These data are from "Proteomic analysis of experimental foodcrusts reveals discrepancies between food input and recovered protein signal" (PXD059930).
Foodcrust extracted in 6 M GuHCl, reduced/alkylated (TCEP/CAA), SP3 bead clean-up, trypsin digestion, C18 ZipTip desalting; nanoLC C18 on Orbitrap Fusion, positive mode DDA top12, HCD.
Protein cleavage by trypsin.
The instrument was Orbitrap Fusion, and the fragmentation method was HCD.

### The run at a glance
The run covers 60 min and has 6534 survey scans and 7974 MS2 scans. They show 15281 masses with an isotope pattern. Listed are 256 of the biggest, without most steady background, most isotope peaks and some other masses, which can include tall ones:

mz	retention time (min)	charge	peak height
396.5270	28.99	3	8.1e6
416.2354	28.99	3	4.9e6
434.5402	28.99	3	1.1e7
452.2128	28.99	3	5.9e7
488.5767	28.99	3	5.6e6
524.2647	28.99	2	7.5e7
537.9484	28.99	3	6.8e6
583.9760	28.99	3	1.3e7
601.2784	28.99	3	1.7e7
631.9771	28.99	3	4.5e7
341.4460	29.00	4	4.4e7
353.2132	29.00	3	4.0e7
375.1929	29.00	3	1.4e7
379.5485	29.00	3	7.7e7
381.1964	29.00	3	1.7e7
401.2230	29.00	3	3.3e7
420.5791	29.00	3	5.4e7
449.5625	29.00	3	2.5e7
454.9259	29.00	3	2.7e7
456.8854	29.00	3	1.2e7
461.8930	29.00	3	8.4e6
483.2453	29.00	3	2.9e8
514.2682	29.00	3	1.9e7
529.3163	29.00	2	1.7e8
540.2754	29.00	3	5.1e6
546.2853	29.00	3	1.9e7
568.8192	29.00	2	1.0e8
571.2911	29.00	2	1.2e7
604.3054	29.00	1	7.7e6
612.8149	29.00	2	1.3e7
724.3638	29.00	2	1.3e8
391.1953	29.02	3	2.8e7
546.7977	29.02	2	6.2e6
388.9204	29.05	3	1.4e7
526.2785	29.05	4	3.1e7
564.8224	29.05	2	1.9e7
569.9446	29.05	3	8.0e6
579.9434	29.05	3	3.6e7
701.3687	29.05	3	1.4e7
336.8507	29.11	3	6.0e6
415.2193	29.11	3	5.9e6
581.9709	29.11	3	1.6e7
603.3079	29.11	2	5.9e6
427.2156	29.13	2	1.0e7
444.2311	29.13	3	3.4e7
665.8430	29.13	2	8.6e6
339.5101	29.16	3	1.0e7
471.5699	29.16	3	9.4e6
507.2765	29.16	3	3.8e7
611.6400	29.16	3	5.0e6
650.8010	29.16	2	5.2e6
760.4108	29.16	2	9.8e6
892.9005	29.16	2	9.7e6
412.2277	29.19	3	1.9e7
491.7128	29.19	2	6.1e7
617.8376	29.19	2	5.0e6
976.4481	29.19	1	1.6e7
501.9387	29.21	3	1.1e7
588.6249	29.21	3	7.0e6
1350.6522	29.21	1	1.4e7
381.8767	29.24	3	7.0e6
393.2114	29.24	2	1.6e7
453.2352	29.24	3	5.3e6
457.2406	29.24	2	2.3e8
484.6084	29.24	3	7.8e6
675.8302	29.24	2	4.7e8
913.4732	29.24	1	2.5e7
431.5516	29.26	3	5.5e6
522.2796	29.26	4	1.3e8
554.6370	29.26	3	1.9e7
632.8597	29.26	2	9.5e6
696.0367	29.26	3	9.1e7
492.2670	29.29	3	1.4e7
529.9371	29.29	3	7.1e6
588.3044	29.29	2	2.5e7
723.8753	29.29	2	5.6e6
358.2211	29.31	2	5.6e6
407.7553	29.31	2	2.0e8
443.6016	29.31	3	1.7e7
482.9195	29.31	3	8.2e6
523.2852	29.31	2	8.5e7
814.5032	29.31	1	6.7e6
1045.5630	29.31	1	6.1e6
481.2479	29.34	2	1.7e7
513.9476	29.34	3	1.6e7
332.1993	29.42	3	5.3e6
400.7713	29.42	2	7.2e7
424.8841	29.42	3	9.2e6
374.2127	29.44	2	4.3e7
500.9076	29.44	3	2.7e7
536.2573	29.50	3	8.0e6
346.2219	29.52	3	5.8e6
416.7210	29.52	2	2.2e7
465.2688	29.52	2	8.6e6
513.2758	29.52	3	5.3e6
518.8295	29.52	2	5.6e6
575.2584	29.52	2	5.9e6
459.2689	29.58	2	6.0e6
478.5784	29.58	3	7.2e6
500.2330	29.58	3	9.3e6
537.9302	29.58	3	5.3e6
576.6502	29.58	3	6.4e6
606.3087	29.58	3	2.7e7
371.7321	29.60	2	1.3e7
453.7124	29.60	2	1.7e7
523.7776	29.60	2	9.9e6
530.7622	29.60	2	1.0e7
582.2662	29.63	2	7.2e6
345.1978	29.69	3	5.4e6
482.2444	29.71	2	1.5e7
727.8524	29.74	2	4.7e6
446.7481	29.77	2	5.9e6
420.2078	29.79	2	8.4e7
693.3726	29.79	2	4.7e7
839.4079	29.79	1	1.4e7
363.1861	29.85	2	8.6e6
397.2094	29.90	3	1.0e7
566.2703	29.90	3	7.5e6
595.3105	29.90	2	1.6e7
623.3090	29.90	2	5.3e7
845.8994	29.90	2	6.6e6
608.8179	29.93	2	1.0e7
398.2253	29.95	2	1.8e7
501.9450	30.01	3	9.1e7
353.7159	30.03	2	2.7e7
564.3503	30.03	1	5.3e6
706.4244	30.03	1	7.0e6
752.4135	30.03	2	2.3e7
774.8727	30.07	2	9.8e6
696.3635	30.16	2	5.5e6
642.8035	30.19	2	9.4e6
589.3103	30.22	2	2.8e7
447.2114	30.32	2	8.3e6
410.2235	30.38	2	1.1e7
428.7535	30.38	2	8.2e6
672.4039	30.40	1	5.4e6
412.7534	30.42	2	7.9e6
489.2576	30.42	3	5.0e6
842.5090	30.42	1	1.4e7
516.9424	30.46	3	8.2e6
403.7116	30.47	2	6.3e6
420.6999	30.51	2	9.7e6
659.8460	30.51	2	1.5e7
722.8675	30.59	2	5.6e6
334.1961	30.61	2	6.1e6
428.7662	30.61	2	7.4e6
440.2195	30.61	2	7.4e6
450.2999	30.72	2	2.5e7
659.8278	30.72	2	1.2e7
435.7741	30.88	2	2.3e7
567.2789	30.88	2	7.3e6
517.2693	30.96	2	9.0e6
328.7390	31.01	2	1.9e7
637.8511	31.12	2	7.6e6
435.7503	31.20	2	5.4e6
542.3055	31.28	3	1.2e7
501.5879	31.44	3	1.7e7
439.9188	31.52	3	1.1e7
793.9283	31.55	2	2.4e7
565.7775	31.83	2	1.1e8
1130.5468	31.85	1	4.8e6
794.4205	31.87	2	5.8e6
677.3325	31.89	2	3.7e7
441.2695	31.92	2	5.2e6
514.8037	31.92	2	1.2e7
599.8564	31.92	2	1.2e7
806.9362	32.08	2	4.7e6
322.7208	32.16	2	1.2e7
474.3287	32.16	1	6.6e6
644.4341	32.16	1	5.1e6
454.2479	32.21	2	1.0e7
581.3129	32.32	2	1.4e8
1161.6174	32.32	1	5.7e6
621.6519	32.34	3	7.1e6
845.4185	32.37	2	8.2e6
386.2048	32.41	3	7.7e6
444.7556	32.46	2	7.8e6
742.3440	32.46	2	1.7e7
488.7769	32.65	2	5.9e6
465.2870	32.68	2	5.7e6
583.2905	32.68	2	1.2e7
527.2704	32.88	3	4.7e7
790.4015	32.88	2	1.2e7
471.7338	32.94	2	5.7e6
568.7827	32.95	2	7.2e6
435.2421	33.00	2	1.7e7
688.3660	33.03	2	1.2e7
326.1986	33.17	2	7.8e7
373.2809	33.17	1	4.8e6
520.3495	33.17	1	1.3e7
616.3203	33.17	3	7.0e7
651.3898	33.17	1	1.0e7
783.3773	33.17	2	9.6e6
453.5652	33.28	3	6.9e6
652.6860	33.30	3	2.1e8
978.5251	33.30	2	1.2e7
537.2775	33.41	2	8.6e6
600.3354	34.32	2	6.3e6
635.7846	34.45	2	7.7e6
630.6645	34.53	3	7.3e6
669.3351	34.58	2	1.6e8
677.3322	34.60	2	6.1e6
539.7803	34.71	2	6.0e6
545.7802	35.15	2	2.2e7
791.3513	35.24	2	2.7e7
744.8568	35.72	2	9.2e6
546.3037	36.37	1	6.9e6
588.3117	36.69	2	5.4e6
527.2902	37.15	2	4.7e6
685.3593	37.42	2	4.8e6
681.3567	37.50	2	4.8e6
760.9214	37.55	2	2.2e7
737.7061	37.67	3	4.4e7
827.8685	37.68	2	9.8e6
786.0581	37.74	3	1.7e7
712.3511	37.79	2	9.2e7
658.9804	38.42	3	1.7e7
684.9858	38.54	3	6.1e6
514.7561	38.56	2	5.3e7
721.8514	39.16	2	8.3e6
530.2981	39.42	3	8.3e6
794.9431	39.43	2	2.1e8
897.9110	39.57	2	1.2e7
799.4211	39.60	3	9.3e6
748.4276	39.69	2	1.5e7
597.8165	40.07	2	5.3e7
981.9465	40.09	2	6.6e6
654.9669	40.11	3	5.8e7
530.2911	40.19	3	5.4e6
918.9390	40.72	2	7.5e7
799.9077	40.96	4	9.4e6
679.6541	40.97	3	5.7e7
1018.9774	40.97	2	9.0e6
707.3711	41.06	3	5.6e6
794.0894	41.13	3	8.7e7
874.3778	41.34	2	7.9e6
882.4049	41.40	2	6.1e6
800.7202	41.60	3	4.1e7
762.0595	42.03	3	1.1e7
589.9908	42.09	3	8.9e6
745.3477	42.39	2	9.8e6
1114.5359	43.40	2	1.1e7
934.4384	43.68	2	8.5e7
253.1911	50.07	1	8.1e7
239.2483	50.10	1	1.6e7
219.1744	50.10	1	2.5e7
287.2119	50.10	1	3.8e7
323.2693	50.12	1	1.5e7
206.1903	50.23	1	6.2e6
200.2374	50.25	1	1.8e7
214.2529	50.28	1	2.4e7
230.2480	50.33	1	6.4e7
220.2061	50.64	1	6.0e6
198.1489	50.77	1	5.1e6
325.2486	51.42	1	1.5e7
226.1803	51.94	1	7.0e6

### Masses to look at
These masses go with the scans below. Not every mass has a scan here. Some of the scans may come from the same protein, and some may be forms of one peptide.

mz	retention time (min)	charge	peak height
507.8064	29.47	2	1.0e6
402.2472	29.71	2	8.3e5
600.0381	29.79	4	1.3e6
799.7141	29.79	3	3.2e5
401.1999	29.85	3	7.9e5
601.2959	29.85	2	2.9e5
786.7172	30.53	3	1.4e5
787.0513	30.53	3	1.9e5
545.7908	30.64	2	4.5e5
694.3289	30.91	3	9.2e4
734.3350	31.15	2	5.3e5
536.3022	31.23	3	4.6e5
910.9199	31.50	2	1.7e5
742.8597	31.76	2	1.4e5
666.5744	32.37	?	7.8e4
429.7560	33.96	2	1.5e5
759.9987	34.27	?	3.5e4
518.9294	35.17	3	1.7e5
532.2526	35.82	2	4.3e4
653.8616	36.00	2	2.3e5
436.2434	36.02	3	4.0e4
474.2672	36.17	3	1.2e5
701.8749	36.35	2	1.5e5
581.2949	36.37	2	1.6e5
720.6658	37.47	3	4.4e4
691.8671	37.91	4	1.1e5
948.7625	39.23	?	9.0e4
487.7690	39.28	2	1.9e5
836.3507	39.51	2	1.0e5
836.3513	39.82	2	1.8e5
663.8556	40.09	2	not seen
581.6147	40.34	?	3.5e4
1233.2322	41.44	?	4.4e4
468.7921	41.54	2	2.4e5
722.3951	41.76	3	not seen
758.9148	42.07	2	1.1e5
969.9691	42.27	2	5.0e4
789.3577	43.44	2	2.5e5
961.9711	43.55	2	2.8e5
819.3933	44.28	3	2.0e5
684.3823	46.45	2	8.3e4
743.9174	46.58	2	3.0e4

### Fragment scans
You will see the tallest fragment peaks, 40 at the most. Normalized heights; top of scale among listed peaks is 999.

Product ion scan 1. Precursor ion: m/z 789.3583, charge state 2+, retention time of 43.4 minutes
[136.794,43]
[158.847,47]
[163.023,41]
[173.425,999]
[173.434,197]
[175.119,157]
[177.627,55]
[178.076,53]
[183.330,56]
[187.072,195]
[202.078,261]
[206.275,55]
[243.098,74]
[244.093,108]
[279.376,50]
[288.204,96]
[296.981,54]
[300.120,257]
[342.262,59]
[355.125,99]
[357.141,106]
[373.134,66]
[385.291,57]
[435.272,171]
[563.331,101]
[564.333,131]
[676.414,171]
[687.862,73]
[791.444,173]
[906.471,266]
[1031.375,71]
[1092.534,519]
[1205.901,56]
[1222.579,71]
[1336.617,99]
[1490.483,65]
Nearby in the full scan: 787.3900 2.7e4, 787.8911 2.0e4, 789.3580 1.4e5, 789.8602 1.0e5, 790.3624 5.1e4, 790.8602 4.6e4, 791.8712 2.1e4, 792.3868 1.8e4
Annotated peaks:
175.119,y1 +R
288.204,y2 +L
435.272,y3 +F
563.331,y4 +Q
676.414,y5 +I
791.444,y6 +D
906.471,y7 +D
1092.534,y9 +GE
243.098,b2 +[Acetyl]-AE
300.120,b3 +G
357.141,b4 +G
187.072,int. EG
244.093,int. EGG
373.134,int. EGGE
Leading candidate: [Acetyl]-AEGGEGEDDIQFLR
Match probability: 0.99

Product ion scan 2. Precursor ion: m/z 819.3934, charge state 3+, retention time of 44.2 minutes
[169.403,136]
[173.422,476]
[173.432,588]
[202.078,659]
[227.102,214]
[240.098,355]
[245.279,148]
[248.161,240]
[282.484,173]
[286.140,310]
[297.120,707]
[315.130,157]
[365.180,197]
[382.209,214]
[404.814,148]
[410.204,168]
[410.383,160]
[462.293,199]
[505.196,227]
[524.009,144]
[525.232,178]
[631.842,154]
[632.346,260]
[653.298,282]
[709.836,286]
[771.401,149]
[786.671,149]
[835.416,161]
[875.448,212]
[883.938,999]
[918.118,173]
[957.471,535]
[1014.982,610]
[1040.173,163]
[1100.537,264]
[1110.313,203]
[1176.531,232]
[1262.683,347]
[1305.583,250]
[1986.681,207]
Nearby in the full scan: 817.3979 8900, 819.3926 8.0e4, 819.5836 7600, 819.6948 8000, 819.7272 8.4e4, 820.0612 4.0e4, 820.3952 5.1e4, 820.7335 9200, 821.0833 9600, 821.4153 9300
Annotated peaks:
248.161,y2 +TK
462.293,y4 +LT
1262.683,y11
631.842,y11 2+
835.416,y14 2+ +EYD
883.938,y15 2+ +P
957.471,y16 2+ +F
1014.982,y17 2+ +D
315.130,b3 +EQG
240.098,b2-H2O
297.120,b3-H2O
410.204,b4-H2O
525.232,b5-H2O
227.102,int. PE
286.140,int. GLD
505.196,int. PEYD
Leading candidate: EQGLDFPEYDGMDRVIELTTK
Match probability: 0.90

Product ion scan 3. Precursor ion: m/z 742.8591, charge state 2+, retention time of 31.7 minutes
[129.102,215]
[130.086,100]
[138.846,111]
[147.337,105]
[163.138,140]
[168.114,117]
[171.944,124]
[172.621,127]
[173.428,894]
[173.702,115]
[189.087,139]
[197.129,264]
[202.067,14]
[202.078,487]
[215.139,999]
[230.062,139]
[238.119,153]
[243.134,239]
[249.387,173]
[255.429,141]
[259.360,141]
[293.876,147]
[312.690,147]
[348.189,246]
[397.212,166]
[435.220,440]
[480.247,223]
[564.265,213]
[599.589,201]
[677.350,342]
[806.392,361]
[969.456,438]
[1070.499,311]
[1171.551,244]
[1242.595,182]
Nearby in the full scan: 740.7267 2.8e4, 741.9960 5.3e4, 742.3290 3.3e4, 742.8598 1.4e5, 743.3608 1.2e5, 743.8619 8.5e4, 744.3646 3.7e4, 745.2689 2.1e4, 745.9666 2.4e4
Annotated peaks:
348.189,y3 +NSK
435.220,y4 +S
564.265,y5 +E
677.350,y6 +L
806.392,y7 +E
969.456,y8 +Y
1070.499,y9 +T
1171.551,y10 +T
1242.595,y11 +A
243.134,b2 +EL
129.102,y1-H2O
130.086,y1-NH3
397.212,b4-H2O
215.139,a2
Leading candidate: ELATTYELESNSK
Match probability: 0.99

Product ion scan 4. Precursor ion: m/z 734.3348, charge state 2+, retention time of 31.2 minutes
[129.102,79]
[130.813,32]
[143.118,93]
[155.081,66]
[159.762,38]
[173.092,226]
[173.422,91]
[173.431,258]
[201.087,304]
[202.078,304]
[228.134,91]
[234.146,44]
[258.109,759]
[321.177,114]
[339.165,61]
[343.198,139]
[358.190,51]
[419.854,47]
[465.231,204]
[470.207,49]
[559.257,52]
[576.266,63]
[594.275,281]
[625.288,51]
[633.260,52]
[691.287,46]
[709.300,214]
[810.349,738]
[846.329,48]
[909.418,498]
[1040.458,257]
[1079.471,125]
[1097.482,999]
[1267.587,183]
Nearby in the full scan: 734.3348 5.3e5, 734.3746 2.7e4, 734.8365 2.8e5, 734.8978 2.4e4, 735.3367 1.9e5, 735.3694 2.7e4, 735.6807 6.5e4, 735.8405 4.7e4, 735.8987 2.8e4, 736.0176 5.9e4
Annotated peaks:
234.146,y2 +SK
321.177,y3 +S
465.231,y5 +GS
594.275,y6 +E
709.300,y7 +D
810.349,y8 +T
909.418,y9 +V
1040.458,y10 +M
1097.482,y11 +G
1267.587,y13 +GL
201.087,b2 +AE
258.109,b3 +G
559.257,b6 +LGM
129.102,y1-H2O
576.266,y6-H2O
691.287,y7-H2O
1079.471,y11-H2O
625.288,y13-H2O 2+
173.092,a2
228.134,int. GLG
Leading candidate: AEGLGMVTDEGSSSK
Match probability: 0.99

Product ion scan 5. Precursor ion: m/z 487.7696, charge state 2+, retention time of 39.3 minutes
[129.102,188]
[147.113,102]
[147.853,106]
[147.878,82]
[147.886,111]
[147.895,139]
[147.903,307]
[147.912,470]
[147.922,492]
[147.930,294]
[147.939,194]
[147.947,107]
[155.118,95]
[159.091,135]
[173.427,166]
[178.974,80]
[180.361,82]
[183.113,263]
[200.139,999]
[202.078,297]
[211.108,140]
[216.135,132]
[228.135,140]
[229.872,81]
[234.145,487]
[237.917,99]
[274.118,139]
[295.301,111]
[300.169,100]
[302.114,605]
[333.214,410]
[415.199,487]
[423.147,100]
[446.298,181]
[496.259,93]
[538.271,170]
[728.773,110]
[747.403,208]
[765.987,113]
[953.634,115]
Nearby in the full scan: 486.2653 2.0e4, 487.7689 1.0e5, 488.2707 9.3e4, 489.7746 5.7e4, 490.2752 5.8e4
Annotated peaks:
147.113,y1 +K
234.145,y2 +S
333.214,y3 +V
446.298,y4 +L
747.403,y6 +DW
228.135,b2 +NL
129.102,y1-H2O
216.135,y2-H2O
211.108,b2-NH3
200.139,a2
415.199,int. LDW
159.091,imm(W)
Leading candidate: NLDWLVSK
Match probability: 0.90

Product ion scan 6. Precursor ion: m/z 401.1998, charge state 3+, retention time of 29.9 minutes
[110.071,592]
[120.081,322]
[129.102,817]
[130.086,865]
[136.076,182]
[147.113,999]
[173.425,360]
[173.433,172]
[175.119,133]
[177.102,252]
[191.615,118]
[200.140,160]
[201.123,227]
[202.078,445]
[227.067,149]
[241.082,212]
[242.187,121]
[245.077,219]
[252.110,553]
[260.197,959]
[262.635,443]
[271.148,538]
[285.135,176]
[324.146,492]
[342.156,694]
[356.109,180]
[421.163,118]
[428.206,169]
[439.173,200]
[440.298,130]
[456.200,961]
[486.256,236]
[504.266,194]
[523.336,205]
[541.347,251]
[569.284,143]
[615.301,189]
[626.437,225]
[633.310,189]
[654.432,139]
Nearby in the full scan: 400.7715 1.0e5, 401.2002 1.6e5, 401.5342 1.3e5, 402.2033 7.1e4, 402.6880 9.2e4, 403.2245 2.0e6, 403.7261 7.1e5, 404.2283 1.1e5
Annotated peaks:
147.113,y1 +K
260.197,y2 +I
504.266,y4 +ED
633.310,y5 +E
342.156,b3 +GFH
456.200,b4 +N
569.284,b5 +I
129.102,y1-H2O
130.086,y1-NH3
242.187,y2-H2O
486.256,y4-H2O
615.301,y5-H2O
324.146,b3-H2O
439.173,b4-NH3
177.102,a2
428.206,a4
227.067,int. ED-H2O
245.077,int. ED
252.110,int. HN
285.135,int. FH
110.071,imm(H)
120.081,imm(F)
Leading candidate: GFHNIEEDIK
Match probability: 0.99

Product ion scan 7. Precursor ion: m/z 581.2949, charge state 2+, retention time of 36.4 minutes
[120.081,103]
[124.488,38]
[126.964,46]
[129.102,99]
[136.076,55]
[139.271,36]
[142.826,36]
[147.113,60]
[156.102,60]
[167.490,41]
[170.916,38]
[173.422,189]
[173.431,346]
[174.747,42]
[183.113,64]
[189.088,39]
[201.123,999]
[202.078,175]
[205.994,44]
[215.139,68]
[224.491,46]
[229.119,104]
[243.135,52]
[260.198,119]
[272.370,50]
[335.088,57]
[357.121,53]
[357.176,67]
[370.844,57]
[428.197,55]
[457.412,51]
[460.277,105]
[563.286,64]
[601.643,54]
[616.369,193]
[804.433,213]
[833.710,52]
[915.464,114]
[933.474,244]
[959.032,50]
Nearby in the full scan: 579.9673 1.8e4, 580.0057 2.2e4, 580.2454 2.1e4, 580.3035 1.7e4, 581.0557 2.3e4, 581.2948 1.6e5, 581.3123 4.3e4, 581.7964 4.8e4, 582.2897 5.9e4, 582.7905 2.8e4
Annotated peaks:
147.113,y1 +K
260.198,y2 +I
460.277,y4 +AE
616.369,y6 +GV
804.433,y8 +GM
933.474,y9 +E
229.119,b2 +DI
129.102,y1-H2O
915.464,y9-H2O
201.123,a2
215.139,int. IE-CO
243.135,int. IE
357.176,int. GVAE
Leading candidate: DIEGMGVAEIK
Match probability: 0.99

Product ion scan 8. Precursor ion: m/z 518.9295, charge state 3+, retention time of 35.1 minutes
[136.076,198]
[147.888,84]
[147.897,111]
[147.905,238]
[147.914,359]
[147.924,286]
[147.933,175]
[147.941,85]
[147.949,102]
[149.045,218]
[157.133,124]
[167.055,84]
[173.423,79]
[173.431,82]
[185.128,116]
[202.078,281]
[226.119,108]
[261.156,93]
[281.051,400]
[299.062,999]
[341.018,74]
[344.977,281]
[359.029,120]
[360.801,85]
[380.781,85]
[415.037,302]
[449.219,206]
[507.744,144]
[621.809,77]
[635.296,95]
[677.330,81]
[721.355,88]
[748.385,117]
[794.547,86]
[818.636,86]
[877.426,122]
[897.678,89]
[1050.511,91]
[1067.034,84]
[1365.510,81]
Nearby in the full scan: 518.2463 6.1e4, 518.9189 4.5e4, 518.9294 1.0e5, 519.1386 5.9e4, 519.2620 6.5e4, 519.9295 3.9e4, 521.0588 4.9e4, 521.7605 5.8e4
Annotated peaks:
261.156,y2 +NK
449.219,y4 +GM
635.296,y5 +W
748.385,y6 +L
877.426,y7 +E
507.744,y8 2+ +H
721.355,y12 2+
185.128,b2 +LA
157.133,a2
Leading candidate: LAENIHELWGMNK
Match probability: 0.99

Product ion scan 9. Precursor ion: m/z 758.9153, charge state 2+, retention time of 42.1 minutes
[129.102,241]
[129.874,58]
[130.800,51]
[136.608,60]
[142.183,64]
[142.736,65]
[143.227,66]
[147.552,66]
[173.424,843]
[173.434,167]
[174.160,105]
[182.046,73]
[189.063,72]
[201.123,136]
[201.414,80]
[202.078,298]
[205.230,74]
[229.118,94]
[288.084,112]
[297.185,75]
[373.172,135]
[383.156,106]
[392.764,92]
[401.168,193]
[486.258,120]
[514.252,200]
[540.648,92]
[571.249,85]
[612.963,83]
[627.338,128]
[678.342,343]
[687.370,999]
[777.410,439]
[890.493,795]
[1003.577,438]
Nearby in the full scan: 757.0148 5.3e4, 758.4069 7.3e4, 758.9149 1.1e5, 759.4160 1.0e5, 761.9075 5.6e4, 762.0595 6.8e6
Annotated peaks:
678.342,y6
777.410,y7 +V
890.493,y8 +L
1003.577,y9 +I
401.168,b4
514.252,b5 +L
627.338,b6 +I
383.156,b4-H2O
373.172,a4
486.258,a5
288.084,int. GDD
Leading candidate: IGDDLILVSVSTER
Match probability: 0.90

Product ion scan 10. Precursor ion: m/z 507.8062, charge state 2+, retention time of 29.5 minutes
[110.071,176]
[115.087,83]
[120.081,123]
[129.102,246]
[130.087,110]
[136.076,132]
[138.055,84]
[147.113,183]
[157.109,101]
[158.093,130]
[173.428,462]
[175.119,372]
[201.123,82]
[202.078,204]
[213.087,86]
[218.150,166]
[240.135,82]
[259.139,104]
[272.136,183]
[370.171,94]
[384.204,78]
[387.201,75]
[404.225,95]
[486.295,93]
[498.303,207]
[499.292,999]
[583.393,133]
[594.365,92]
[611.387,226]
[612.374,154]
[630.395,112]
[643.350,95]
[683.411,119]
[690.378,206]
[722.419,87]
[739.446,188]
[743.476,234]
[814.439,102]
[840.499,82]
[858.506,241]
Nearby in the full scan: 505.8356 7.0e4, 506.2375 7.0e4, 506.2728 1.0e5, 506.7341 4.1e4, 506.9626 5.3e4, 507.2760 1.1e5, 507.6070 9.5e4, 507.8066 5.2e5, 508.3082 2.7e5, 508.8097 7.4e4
Annotated peaks:
175.119,y1 +R
404.225,y3 +QT
630.395,y5 +LL
743.476,y6 +L
858.506,y7 +D
272.136,b2 +RD
498.303,b4 +LL
611.387,b5 +L
739.446,b6 +Q
840.499,b7 +T
157.109,y1-H2O
158.093,y1-NH3
259.139,y2-NH3
387.201,y3-NH3
594.365,b5-NH3
722.419,b6-NH3
583.393,a5
499.292,p-NH3 2+
Leading candidate: RDLLLQTR
Match probability: 0.99

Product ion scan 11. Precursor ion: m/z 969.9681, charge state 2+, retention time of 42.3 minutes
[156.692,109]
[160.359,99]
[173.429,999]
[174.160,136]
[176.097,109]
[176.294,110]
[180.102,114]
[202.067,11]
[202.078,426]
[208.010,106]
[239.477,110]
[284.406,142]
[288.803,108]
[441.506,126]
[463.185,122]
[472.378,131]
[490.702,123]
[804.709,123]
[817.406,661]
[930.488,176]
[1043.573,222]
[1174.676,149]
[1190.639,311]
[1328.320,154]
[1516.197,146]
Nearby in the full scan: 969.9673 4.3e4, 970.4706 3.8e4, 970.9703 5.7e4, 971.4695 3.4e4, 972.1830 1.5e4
Annotated peaks:
817.406,y7
930.488,y8 +I
1043.573,y9 +I
1190.639,y10 +F
Leading candidate: LMM[Oxidation]NNEFIIPVTDETR
Match probability: 0.65
Lower-ranked matches: LM[Oxidation]MNNEFIIPVTDETR (0.25)
The peaks do not settle the modification site.

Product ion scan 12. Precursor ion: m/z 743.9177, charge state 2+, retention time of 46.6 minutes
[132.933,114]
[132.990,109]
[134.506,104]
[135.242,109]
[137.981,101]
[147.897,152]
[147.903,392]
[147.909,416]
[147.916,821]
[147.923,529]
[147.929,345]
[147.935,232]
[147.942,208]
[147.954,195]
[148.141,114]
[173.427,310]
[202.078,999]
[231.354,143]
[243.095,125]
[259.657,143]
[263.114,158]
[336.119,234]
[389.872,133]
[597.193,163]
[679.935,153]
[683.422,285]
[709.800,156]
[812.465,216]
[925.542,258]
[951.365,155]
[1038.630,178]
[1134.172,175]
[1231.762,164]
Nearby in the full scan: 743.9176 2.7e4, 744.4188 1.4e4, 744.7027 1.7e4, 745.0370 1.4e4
Annotated peaks:
683.422,y7
812.465,y8 +E
925.542,y9 +L
1038.630,y10 +L
336.119,b3 +DYG
Leading candidate: DYGILLEGPGIALR
Match probability: 0.90

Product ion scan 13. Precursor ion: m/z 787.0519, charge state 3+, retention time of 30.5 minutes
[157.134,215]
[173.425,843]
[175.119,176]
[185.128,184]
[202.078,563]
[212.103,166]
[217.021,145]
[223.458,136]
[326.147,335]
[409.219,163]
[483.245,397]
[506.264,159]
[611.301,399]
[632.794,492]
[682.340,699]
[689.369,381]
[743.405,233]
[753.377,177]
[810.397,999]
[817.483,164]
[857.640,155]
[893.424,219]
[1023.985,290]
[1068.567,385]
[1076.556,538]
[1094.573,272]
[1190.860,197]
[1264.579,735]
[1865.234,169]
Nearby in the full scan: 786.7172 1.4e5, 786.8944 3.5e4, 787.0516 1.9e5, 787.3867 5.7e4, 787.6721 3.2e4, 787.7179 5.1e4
Annotated peaks:
175.119,y1 +R
483.245,y5
611.301,y6 +Q
682.340,y7 +A
753.377,y8 +A
810.397,y9 +G
1264.579,y13
632.794,y13 2+
185.128,b2 +AL
1094.573,b10
1023.985,b21 2+
1076.556,b10-H2O
157.134,a2
212.103,int. PN
326.147,int. PNN
409.219,int. AHTV
Leading candidate: ALQEMLAHTVPNNEGAAQGGGHR via the M+1 peak
Match probability: 0.90

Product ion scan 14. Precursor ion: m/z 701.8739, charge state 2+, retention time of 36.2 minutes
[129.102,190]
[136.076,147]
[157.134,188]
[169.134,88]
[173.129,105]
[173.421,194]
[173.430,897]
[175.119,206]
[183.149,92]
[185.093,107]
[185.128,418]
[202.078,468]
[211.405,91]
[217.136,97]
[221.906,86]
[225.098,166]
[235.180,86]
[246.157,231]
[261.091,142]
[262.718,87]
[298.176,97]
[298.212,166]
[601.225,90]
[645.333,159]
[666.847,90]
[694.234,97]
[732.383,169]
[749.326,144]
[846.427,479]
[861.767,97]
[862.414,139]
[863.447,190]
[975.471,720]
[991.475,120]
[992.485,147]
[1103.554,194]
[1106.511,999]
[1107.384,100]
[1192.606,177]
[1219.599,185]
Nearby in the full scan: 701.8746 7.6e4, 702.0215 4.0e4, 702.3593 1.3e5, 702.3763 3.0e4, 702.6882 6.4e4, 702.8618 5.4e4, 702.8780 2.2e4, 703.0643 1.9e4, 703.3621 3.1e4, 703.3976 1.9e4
Annotated peaks: -
Leading candidate: no confident match

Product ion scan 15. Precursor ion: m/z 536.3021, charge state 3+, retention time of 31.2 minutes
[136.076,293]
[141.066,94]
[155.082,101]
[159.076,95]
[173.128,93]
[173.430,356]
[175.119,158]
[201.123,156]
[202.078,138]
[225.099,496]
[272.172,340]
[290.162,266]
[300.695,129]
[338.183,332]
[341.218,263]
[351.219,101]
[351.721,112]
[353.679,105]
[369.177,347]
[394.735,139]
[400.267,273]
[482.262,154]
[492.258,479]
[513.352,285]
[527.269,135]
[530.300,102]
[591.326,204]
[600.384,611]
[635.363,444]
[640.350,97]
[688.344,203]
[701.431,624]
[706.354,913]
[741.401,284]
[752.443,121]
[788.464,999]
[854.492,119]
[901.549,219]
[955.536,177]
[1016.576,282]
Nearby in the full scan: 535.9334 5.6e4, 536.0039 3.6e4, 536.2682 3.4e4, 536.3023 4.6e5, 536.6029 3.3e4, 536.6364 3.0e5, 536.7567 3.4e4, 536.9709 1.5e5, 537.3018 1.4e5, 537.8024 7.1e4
Annotated peaks:
175.119,y1 +R
272.172,y2 +P
400.267,y3 +K
513.352,y4 +L
600.384,y5 +S
300.695,y5 2+
701.431,y6 +T
351.219,y6 2+
788.464,y7 +S
394.735,y7 2+
901.549,y8 +L
1016.576,y9 +D
635.363,y12 2+ +PGV
225.099,b2 +HS
338.183,b3 +L
492.258,b5 +PG
591.326,b6 +V
706.354,b7 +D
353.679,b7 2+
688.344,b7-H2O
530.300,p-H2O 3+
155.082,int. PG
173.128,int. SL-CO
201.123,int. SL
369.177,int. PGVD
482.262,int. PGVDL
Leading candidate: HSLPGVDLSTSLKPR
Match probability: 0.99

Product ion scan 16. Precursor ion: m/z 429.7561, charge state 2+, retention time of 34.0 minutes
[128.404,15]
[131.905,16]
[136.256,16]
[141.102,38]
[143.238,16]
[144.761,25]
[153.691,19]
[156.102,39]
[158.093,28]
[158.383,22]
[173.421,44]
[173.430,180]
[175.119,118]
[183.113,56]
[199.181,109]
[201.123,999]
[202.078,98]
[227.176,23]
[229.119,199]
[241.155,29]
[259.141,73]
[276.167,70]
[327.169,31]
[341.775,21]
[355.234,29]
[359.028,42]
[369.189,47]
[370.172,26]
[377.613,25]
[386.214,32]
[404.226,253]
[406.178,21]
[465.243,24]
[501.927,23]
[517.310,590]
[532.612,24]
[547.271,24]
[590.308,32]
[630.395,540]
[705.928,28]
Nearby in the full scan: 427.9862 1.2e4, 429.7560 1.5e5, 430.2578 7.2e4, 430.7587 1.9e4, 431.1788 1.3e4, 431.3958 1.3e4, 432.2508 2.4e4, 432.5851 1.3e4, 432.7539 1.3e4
Against scan 10, this peptide measures about 156.10 Da lighter. Shared peaks include scan 10's y1, y3 and y5.
Annotated peaks:
175.119,y1 +R
276.167,y2 +T
404.226,y3 +Q
517.310,y4 +L
630.395,y5 +L
229.119,b2 +DL
158.093,y1-NH3
259.141,y2-NH3
386.214,y3-H2O
201.123,a2
199.181,int. LL-CO
227.176,int. LL
355.234,int. LLQ
Leading candidate: DLLLQTR
Match probability: 0.98

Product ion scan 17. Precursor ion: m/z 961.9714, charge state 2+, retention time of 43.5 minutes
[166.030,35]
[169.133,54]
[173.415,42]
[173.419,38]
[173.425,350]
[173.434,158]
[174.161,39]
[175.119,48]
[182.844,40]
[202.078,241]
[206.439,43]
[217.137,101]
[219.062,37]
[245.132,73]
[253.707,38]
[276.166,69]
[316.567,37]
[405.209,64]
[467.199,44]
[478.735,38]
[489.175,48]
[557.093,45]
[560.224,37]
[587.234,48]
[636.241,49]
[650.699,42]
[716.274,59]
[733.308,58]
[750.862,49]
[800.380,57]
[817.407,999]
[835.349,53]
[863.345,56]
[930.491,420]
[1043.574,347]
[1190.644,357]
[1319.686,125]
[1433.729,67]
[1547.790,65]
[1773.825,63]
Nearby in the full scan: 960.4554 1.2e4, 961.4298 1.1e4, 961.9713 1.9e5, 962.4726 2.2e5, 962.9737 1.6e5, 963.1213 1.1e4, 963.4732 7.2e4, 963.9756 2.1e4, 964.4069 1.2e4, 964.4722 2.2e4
Annotated peaks:
175.119,y1 +R
276.166,y2 +T
405.209,y3 +E
817.407,y7
930.491,y8 +I
1043.574,y9 +I
1190.644,y10 +F
1319.686,y11 +E
1433.729,y12 +N
245.132,b2 +LM
733.308,b6
800.380,y7-NH3
587.234,b5-NH3
716.274,b6-NH3
863.345,b7-NH3
217.137,a2
489.175,int. MNNE
Leading candidate: LMMNNEFIIPVTDETR
Match probability: 0.99

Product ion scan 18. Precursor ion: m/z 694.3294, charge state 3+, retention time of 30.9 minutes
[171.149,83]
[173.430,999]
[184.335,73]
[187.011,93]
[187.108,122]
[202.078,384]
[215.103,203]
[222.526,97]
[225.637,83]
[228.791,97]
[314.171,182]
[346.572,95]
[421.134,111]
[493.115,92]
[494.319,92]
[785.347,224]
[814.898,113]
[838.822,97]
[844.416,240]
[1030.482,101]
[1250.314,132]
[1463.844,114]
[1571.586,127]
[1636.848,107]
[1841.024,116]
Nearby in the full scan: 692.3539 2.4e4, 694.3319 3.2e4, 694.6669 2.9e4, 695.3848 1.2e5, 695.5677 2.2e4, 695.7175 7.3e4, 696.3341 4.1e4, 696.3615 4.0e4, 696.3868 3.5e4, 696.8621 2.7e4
Annotated peaks:
844.416,y7
1030.482,y9 +AD
785.347,y14 2+
215.103,b2 +DV
314.171,b3 +V
187.108,a2
Leading candidate: DVVVVGSEEHADPEQTVDR
Match probability: 0.90

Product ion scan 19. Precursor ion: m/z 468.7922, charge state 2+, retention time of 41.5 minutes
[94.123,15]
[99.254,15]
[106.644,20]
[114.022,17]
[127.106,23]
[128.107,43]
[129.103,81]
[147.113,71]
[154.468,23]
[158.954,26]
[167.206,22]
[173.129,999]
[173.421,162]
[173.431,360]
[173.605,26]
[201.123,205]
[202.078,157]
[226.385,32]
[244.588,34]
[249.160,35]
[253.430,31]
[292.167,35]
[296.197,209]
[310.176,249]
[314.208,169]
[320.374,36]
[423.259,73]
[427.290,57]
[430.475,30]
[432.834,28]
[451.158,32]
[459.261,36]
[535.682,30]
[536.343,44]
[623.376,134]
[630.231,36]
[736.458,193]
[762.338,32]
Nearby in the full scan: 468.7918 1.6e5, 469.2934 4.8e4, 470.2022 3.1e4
Annotated peaks:
147.113,y1 +K
310.176,y2 +Y
423.259,y3 +L
536.343,y4 +L
623.376,y5 +S
736.458,y6 +I
201.123,b2 +SI
314.208,b3 +I
129.103,y1-H2O
292.167,y2-H2O
296.197,b3-H2O
173.129,a2
427.290,int. IISL
Leading candidate: SIISLLYK
Match probability: 0.99

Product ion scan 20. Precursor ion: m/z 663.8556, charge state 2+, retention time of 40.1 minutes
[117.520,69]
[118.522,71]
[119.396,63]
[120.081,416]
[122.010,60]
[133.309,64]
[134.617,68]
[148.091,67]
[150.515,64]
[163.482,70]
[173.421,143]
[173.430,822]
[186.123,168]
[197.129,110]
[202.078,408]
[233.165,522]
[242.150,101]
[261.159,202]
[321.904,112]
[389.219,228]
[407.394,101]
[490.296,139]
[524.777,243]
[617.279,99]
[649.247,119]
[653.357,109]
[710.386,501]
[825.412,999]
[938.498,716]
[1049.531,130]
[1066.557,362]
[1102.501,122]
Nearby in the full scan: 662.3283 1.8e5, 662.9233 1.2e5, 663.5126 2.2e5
Annotated peaks:
490.296,y4
653.357,y5 +Y
710.386,y6 +G
825.412,y7 +N[Deamidated]
938.498,y8 +I
1066.557,y9 +Q
261.159,b2 +FL
389.219,b3 +Q
1049.531,y9-NH3
524.777,y9-H2O 2+
233.165,a2
242.150,int. LQ
120.081,imm(F)
Leading candidate: FLQIN[Deamidated]GYTITR
Match probability: 0.99

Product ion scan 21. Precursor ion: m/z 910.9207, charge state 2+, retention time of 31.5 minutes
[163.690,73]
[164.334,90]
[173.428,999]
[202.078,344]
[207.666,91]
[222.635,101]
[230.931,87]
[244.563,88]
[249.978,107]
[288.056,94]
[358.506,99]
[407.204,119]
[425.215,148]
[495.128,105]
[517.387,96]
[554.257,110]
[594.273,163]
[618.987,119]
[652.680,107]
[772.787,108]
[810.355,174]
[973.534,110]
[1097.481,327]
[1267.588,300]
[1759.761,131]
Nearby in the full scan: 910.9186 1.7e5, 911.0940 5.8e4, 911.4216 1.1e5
Against scan 4, the neutral mass is about 353.17 Da heavier. The peaks in common include that scan's y6, y8, y11 and y13. Moved by the same mass: that scan's b2 to 554.257 (b5 here).
Annotated peaks:
594.273,y6
810.355,y8 +TD
1097.481,y11 +GMV
1267.588,y13 +GL
425.215,b4
554.257,b5 +E
407.204,b4-H2O
Leading candidate: [Gln->pyro-Glu]-QNKAEGLGMVTDEGSSSK
Match probability: 0.90

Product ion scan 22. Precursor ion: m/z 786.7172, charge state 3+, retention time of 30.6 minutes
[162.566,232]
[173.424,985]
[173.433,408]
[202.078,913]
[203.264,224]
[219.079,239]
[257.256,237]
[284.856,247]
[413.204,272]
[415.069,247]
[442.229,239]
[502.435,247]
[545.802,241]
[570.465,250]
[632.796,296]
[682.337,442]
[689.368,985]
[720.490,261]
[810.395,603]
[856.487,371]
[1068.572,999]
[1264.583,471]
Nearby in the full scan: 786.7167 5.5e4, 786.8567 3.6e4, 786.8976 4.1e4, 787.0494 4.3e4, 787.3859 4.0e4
Annotated peaks:
682.337,y7
810.395,y9 +GA
1264.583,y13
632.796,y13 2+
442.229,b4
Leading candidate: ALQEMLAHTVPNNEGAAQGGGHR
Match probability: 0.60

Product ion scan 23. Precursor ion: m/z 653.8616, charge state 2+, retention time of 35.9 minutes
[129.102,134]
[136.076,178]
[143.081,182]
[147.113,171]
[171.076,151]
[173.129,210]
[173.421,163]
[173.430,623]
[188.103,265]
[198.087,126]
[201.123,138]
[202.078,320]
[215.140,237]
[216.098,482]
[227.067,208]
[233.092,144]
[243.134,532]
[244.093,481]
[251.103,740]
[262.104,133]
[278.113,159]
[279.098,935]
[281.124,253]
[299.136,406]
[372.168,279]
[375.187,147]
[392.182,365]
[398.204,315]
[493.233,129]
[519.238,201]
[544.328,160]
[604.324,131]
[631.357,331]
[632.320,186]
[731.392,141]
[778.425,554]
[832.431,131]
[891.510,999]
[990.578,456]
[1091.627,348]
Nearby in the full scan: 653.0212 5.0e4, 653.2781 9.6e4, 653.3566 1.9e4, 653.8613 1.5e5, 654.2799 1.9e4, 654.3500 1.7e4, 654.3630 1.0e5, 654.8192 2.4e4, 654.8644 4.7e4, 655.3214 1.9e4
Annotated peaks:
147.113,y1 +K
544.328,y4 +HFI
631.357,y5 +S
778.425,y6 +F
891.510,y7 +L
990.578,y8 +V
1091.627,y9 +T
216.098,b2 +NT
129.102,y1-H2O
198.087,b2-H2O
299.136,b3-H2O
398.204,b4-H2O
188.103,a2
372.168,int. FSH
519.238,int. FSHF
Leading candidate: NTTVLFSHFIK
Match probability: 0.99

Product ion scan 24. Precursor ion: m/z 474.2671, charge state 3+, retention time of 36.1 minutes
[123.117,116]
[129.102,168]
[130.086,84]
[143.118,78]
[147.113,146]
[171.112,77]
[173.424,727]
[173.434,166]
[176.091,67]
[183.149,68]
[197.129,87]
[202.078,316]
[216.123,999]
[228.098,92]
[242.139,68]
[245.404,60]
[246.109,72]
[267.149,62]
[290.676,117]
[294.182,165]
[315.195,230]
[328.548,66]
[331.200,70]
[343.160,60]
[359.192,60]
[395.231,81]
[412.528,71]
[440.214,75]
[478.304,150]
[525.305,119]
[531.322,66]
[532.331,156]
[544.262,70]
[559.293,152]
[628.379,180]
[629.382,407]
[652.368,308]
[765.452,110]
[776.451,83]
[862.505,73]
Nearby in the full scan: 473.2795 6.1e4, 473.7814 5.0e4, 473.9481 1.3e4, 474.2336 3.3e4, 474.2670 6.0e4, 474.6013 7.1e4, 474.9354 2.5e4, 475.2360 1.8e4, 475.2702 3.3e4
Annotated peaks:
147.113,y1 +K
294.182,y2 +F
478.304,y4 +AI
652.368,y6 +SS
765.452,y7 +L
862.505,y8 +P
559.293,b5
129.102,y1-H2O
130.086,y1-NH3
Leading candidate: IKDAMPLSSAIFK
Match probability: 0.99

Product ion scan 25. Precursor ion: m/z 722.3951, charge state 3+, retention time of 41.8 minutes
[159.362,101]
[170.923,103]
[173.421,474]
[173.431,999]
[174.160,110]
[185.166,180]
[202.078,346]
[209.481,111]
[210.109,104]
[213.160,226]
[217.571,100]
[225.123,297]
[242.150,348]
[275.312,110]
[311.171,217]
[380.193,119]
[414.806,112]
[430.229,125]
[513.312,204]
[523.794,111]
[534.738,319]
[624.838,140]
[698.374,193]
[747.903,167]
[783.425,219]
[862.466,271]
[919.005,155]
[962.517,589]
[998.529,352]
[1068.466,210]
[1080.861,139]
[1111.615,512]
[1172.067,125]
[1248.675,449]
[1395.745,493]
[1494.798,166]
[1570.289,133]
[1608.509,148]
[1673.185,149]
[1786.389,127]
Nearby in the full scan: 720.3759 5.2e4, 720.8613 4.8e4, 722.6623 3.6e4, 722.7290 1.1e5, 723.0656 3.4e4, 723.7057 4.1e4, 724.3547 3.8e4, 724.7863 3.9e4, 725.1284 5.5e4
Annotated peaks:
513.312,y4
998.529,y8
1111.615,y9 +L
1248.675,y10 +H
624.838,y10 2+
1395.745,y11 +F
698.374,y11 2+
1494.798,y12 +V
747.903,y12 2+
783.425,y13 2+ +A
862.466,y15 2+ +SA
919.005,y16 2+ +I
962.517,y17 2+ +S
242.150,b2 +IQ
225.123,b2-NH3
311.171,b3-H2O
380.193,int. HLE
Leading candidate: IQSISAAVFHLEQVEQPLR
Match probability: 0.99

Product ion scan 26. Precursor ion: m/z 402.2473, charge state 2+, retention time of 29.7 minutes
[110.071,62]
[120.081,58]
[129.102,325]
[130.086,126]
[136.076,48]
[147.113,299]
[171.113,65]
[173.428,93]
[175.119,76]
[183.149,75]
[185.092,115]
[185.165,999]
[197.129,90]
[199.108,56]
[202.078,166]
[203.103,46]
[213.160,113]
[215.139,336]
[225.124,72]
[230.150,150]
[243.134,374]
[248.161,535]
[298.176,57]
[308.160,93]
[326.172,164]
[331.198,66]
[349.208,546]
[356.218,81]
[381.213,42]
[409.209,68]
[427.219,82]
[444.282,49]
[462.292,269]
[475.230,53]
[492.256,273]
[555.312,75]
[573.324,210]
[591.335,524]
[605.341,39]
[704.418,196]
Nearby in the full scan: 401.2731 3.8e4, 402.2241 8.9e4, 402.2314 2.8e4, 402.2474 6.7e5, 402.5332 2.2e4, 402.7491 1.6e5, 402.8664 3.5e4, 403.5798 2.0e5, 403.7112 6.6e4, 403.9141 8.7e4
Annotated peaks:
147.113,y1 +K
248.161,y2 +T
349.208,y3 +T
462.292,y4 +L
591.335,y5 +E
704.418,y6 +I
213.160,b2 +VI
129.102,y1-H2O
130.086,y1-NH3
230.150,y2-H2O
331.198,y3-H2O
444.282,y4-H2O
573.324,y5-H2O
185.165,a2
185.092,int. TT-H2O
197.129,int. LT-H2O
203.103,int. TT
215.139,int. LT
225.124,int. IE-H2O
243.134,int. IE
356.218,int. IEL
Leading candidate: VIELTTK
Match probability: 0.95

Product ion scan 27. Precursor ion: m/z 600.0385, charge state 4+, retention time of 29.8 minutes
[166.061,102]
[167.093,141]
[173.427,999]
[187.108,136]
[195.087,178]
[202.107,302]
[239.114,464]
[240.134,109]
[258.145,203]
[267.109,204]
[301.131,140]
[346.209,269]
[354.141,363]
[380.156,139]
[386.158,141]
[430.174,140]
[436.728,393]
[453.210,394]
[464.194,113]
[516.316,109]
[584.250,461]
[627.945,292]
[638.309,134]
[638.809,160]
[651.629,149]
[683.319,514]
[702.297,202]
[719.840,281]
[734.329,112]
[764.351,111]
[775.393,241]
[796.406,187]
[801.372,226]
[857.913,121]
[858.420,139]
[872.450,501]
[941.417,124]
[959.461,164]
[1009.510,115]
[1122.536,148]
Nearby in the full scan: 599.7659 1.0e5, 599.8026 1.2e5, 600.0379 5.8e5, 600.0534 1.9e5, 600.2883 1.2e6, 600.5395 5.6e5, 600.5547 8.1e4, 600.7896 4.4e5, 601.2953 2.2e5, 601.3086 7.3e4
Annotated peaks:
346.209,y3 +AQK
516.316,y5 +AV
775.393,y8 +GSD
872.450,y9 +P
436.728,y9 2+
1009.510,y10 +H
638.309,y12 2+ +HE
719.840,y13 2+ +Y
801.372,y14 2+ +Y
857.913,y15 2+ +L
239.114,b2 +TH
354.141,b3 +D
453.210,b4 +V
584.250,b5 +M
683.319,b6 +V
796.406,b7 +L
959.461,b8 +Y
1122.536,b9 +Y
941.417,b16 2+
627.945,b16 3+
651.629,b17 3+ +A
258.145,y2-NH3
267.109,int. HE
301.131,int. YH
430.174,int. YHE
464.194,int. YYH
638.809,y12 2+ isotope
858.420,y15 2+ isotope
Leading candidate: THDVMVLYYHEHPGSDAVAQK
Match probability: 0.99

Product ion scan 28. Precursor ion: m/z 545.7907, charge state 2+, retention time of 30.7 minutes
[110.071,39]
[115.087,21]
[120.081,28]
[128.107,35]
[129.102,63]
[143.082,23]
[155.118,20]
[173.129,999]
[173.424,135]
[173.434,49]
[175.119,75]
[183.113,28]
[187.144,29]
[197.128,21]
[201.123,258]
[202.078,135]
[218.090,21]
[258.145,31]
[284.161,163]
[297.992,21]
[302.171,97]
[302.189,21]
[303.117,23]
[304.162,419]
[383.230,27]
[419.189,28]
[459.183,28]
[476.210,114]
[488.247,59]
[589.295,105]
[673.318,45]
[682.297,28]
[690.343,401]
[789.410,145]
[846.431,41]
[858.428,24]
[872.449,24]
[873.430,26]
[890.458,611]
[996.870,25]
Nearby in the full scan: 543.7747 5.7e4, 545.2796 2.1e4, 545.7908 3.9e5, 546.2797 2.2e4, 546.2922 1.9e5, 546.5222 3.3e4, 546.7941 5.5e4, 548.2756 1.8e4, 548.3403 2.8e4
Annotated peaks:
175.119,y1 +R
304.162,y2 +E
419.189,y3 +D
476.210,y4 +G
589.295,y5 +L
690.343,y6 +T
789.410,y7 +V
890.458,y8 +T
201.123,b2 +TV
302.171,b3 +T
459.183,y4-NH3
673.318,y6-NH3
872.449,y8-H2O
873.430,y8-NH3
183.113,b2-H2O
284.161,b3-H2O
383.230,b4-H2O
173.129,a2
Leading candidate: TVTVTLGDER
Match probability: 0.99

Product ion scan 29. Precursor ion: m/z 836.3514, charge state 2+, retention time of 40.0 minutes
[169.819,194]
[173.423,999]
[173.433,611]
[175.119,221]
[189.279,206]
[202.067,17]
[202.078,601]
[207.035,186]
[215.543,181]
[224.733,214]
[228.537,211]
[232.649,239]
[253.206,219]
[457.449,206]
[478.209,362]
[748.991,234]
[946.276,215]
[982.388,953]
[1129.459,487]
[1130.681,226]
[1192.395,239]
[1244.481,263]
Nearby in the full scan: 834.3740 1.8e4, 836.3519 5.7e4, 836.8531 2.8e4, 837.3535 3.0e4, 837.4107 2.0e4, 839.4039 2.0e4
Annotated peaks:
175.119,y1 +R
478.209,y4 +GMD
982.388,y8
1129.459,y9 +F
1244.481,y10 +D
Leading candidate: EQGLDFPEYDGMDR
Match probability: 0.90

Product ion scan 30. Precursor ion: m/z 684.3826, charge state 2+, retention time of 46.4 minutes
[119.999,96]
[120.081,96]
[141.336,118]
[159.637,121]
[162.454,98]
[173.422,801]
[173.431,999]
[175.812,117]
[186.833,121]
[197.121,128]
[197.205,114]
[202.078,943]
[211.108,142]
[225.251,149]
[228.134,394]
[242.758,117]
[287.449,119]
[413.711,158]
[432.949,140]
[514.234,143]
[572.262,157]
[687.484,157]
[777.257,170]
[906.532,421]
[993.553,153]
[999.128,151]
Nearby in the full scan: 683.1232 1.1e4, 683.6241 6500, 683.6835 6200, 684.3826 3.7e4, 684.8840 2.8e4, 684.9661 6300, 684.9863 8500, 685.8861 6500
Annotated peaks:
906.532,y8
993.553,y9 +S
228.134,b2 +LN
211.108,b2-NH3
120.081,imm(F)
Leading candidate: LNFSPLSFITTK
Match probability: 0.90

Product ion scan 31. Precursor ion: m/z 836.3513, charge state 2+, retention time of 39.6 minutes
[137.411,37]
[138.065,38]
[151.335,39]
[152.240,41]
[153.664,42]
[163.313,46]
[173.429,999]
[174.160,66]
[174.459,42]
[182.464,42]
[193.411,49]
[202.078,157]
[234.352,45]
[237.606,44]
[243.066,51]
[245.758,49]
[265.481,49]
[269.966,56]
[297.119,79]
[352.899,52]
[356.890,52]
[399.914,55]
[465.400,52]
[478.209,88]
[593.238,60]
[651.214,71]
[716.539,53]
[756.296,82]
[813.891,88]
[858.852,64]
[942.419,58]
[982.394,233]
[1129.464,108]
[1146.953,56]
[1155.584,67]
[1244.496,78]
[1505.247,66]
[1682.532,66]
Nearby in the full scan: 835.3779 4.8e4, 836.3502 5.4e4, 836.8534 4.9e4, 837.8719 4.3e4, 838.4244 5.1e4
Same precursor as scan 29 and at about the same time. Shared peaks include scan 29's y4, y8, y9 and y10.
Annotated peaks:
478.209,y4
593.238,y5 +D
756.296,y6 +Y
982.394,y8 +PE
1129.464,y9 +F
1244.496,y10 +D
297.119,b3-H2O
Leading candidate: EQGLDFPEYDGMDR
Match probability: 0.90

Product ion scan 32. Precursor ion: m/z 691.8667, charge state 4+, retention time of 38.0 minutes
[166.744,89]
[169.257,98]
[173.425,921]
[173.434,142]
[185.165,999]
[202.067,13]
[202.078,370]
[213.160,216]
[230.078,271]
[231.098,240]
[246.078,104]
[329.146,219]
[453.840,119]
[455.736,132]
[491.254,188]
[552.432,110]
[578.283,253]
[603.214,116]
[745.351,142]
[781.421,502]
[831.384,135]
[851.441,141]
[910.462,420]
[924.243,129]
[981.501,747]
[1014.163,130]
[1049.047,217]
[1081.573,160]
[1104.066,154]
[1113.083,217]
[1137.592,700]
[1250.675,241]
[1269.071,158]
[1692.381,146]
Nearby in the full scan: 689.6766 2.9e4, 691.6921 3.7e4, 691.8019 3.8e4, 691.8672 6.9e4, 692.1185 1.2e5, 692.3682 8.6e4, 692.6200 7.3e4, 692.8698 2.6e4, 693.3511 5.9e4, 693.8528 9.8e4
Annotated peaks:
781.421,y7
910.462,y8 +E
455.736,y8 2+
981.501,y9 +A
491.254,y9 2+
1137.592,y11 +GV
1250.675,y12 +L
851.441,y23 3+
213.160,b2 +LV
1104.066,y20-NH3 2+
185.165,a2
230.078,int. ND
329.146,int. VND
Leading candidate: LVNDVQSMRPNIFLGVAEGSAQYKK
Match probability: 0.90

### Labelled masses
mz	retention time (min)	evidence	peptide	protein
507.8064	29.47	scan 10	RDLLLQTR	Ryanodine receptor 3 isoform X1 (A0ABM3CY86)
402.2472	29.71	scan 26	VIELTTK	Calsequestrin (B5DG06)
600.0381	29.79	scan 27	THDVMVLYYHEHPGSDAVAQK	Calsequestrin (B5DG06)
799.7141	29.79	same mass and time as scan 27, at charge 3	THDVMVLYYHEHPGSDAVAQK	Calsequestrin (B5DG06)
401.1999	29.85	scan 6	GFHNIEEDIK	Calsequestrin (B5DG06)
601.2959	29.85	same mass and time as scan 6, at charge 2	GFHNIEEDIK	Calsequestrin (B5DG06)
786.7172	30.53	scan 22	ALQEMLAHTVPNNEGAAQGGGHR (uncertain)	a variant or close relative of Ryanodine receptor 3 isoform X1 (A0ABM3CY86), if the peptide is right
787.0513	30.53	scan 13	ALQEMLAHTVPNNEGAAQGGGHR via the M+1 peak	a variant or close relative of Ryanodine receptor 3 isoform X1 (A0ABM3CY86)
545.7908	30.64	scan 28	TVTVTLGDER	Ryanodine receptor 3 isoform X1 (A0ABM3CY86)
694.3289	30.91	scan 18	DVVVVGSEEHADPEQTVDR	a variant or close relative of Ryanodine receptor 3 isoform X1 (A0ABM3CY86)
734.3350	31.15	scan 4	AEGLGMVTDEGSSSK	a variant or close relative of Ryanodine receptor 3 isoform X1 (A0ABM3CY86)
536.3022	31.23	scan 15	HSLPGVDLSTSLKPR	Ryanodine receptor 3 isoform X1 (A0ABM3CY86)
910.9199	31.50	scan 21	[Gln->pyro-Glu]-QNKAEGLGMVTDEGSSSK	a variant or close relative of Ryanodine receptor 3 isoform X1 (A0ABM3CY86)
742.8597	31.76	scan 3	ELATTYELESNSK	Ryanodine receptor 3 isoform X1 (A0ABM3CY86)
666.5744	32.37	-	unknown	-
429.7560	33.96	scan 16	DLLLQTR	Ryanodine receptor 3 isoform X1 (A0ABM3CY86)
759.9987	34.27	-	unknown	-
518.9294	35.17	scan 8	LAENIHELWGMNK	Ryanodine receptor 3 isoform X1 (A0ABM3CY86)
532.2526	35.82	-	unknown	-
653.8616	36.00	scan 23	NTTVLFSHFIK	Ryanodine receptor 3 isoform X1 (A0ABM3CY86)
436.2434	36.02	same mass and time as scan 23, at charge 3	NTTVLFSHFIK	Ryanodine receptor 3 isoform X1 (A0ABM3CY86)
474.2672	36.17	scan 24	IKDAMPLSSAIFK	Ryanodine receptor 3 isoform X1 (A0ABM3CY86)
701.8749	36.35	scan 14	unknown	-
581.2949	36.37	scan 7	DIEGMGVAEIK	Ryanodine receptor 3 isoform X1 (A0ABM3CY86)
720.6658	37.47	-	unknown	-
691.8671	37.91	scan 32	LVNDVQSMRPNIFLGVAEGSAQYKK	Ryanodine receptor 3 isoform X1 (A0ABM3CY86)
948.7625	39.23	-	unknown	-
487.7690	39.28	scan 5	NLDWLVSK	Ryanodine receptor 3 isoform X1 (A0ABM3CY86)
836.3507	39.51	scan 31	EQGLDFPEYDGMDR	Calsequestrin (B5DG06)
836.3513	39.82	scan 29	EQGLDFPEYDGMDR	Calsequestrin (B5DG06)
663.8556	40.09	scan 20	FLQIN[Deamidated]GYTITR	a variant or close relative of Ryanodine receptor 3 isoform X1 (A0ABM3CY86)
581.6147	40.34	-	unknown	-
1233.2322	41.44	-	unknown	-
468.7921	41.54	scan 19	SIISLLYK	Ryanodine receptor 3 isoform X1 (A0ABM3CY86)
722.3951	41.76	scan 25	IQSISAAVFHLEQVEQPLR	a variant or close relative of Ryanodine receptor 3 isoform X1 (A0ABM3CY86)
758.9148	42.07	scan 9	IGDDLILVSVSTER	Ryanodine receptor 3 isoform X1 (A0ABM3CY86)
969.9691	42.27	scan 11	LMM[Oxidation]NNEFIIPVTDETR (site uncertain)	Ryanodine receptor 3 isoform X1 (A0ABM3CY86)
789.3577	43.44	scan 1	[Acetyl]-AEGGEGEDDIQFLR	Ryanodine receptor 3 isoform X1 (A0ABM3CY86)
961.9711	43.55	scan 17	LMMNNEFIIPVTDETR	Ryanodine receptor 3 isoform X1 (A0ABM3CY86)
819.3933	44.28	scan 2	EQGLDFPEYDGMDRVIELTTK	Calsequestrin (B5DG06)
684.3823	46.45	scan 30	LNFSPLSFITTK	Ryanodine receptor 3 isoform X1 (A0ABM3CY86)
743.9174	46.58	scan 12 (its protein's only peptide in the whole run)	DYGILLEGPGIALR	PRDX3 (rests on one peptide)

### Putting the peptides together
- Scans 1, 3, 4, 5, 7, 8, 9, 10, 11, 13, 15, 16, 17, 18, 19, 20, 21, 23, 24, 25, 28, 30 and 32: 22 peptides of Ryanodine receptor 3 isoform X1 (LOC106571102, A0ABM3CY86, Salmo salar) or of its close relatives. Scan 22 may belong here too.
- Scans 2, 6, 26, 27, 29 and 31: 5 peptides of Calsequestrin (LOC100196652, B5DG06, Salmo salar). These scans cover residues 21-41, 49-69 and 161-170 of its 399 residues.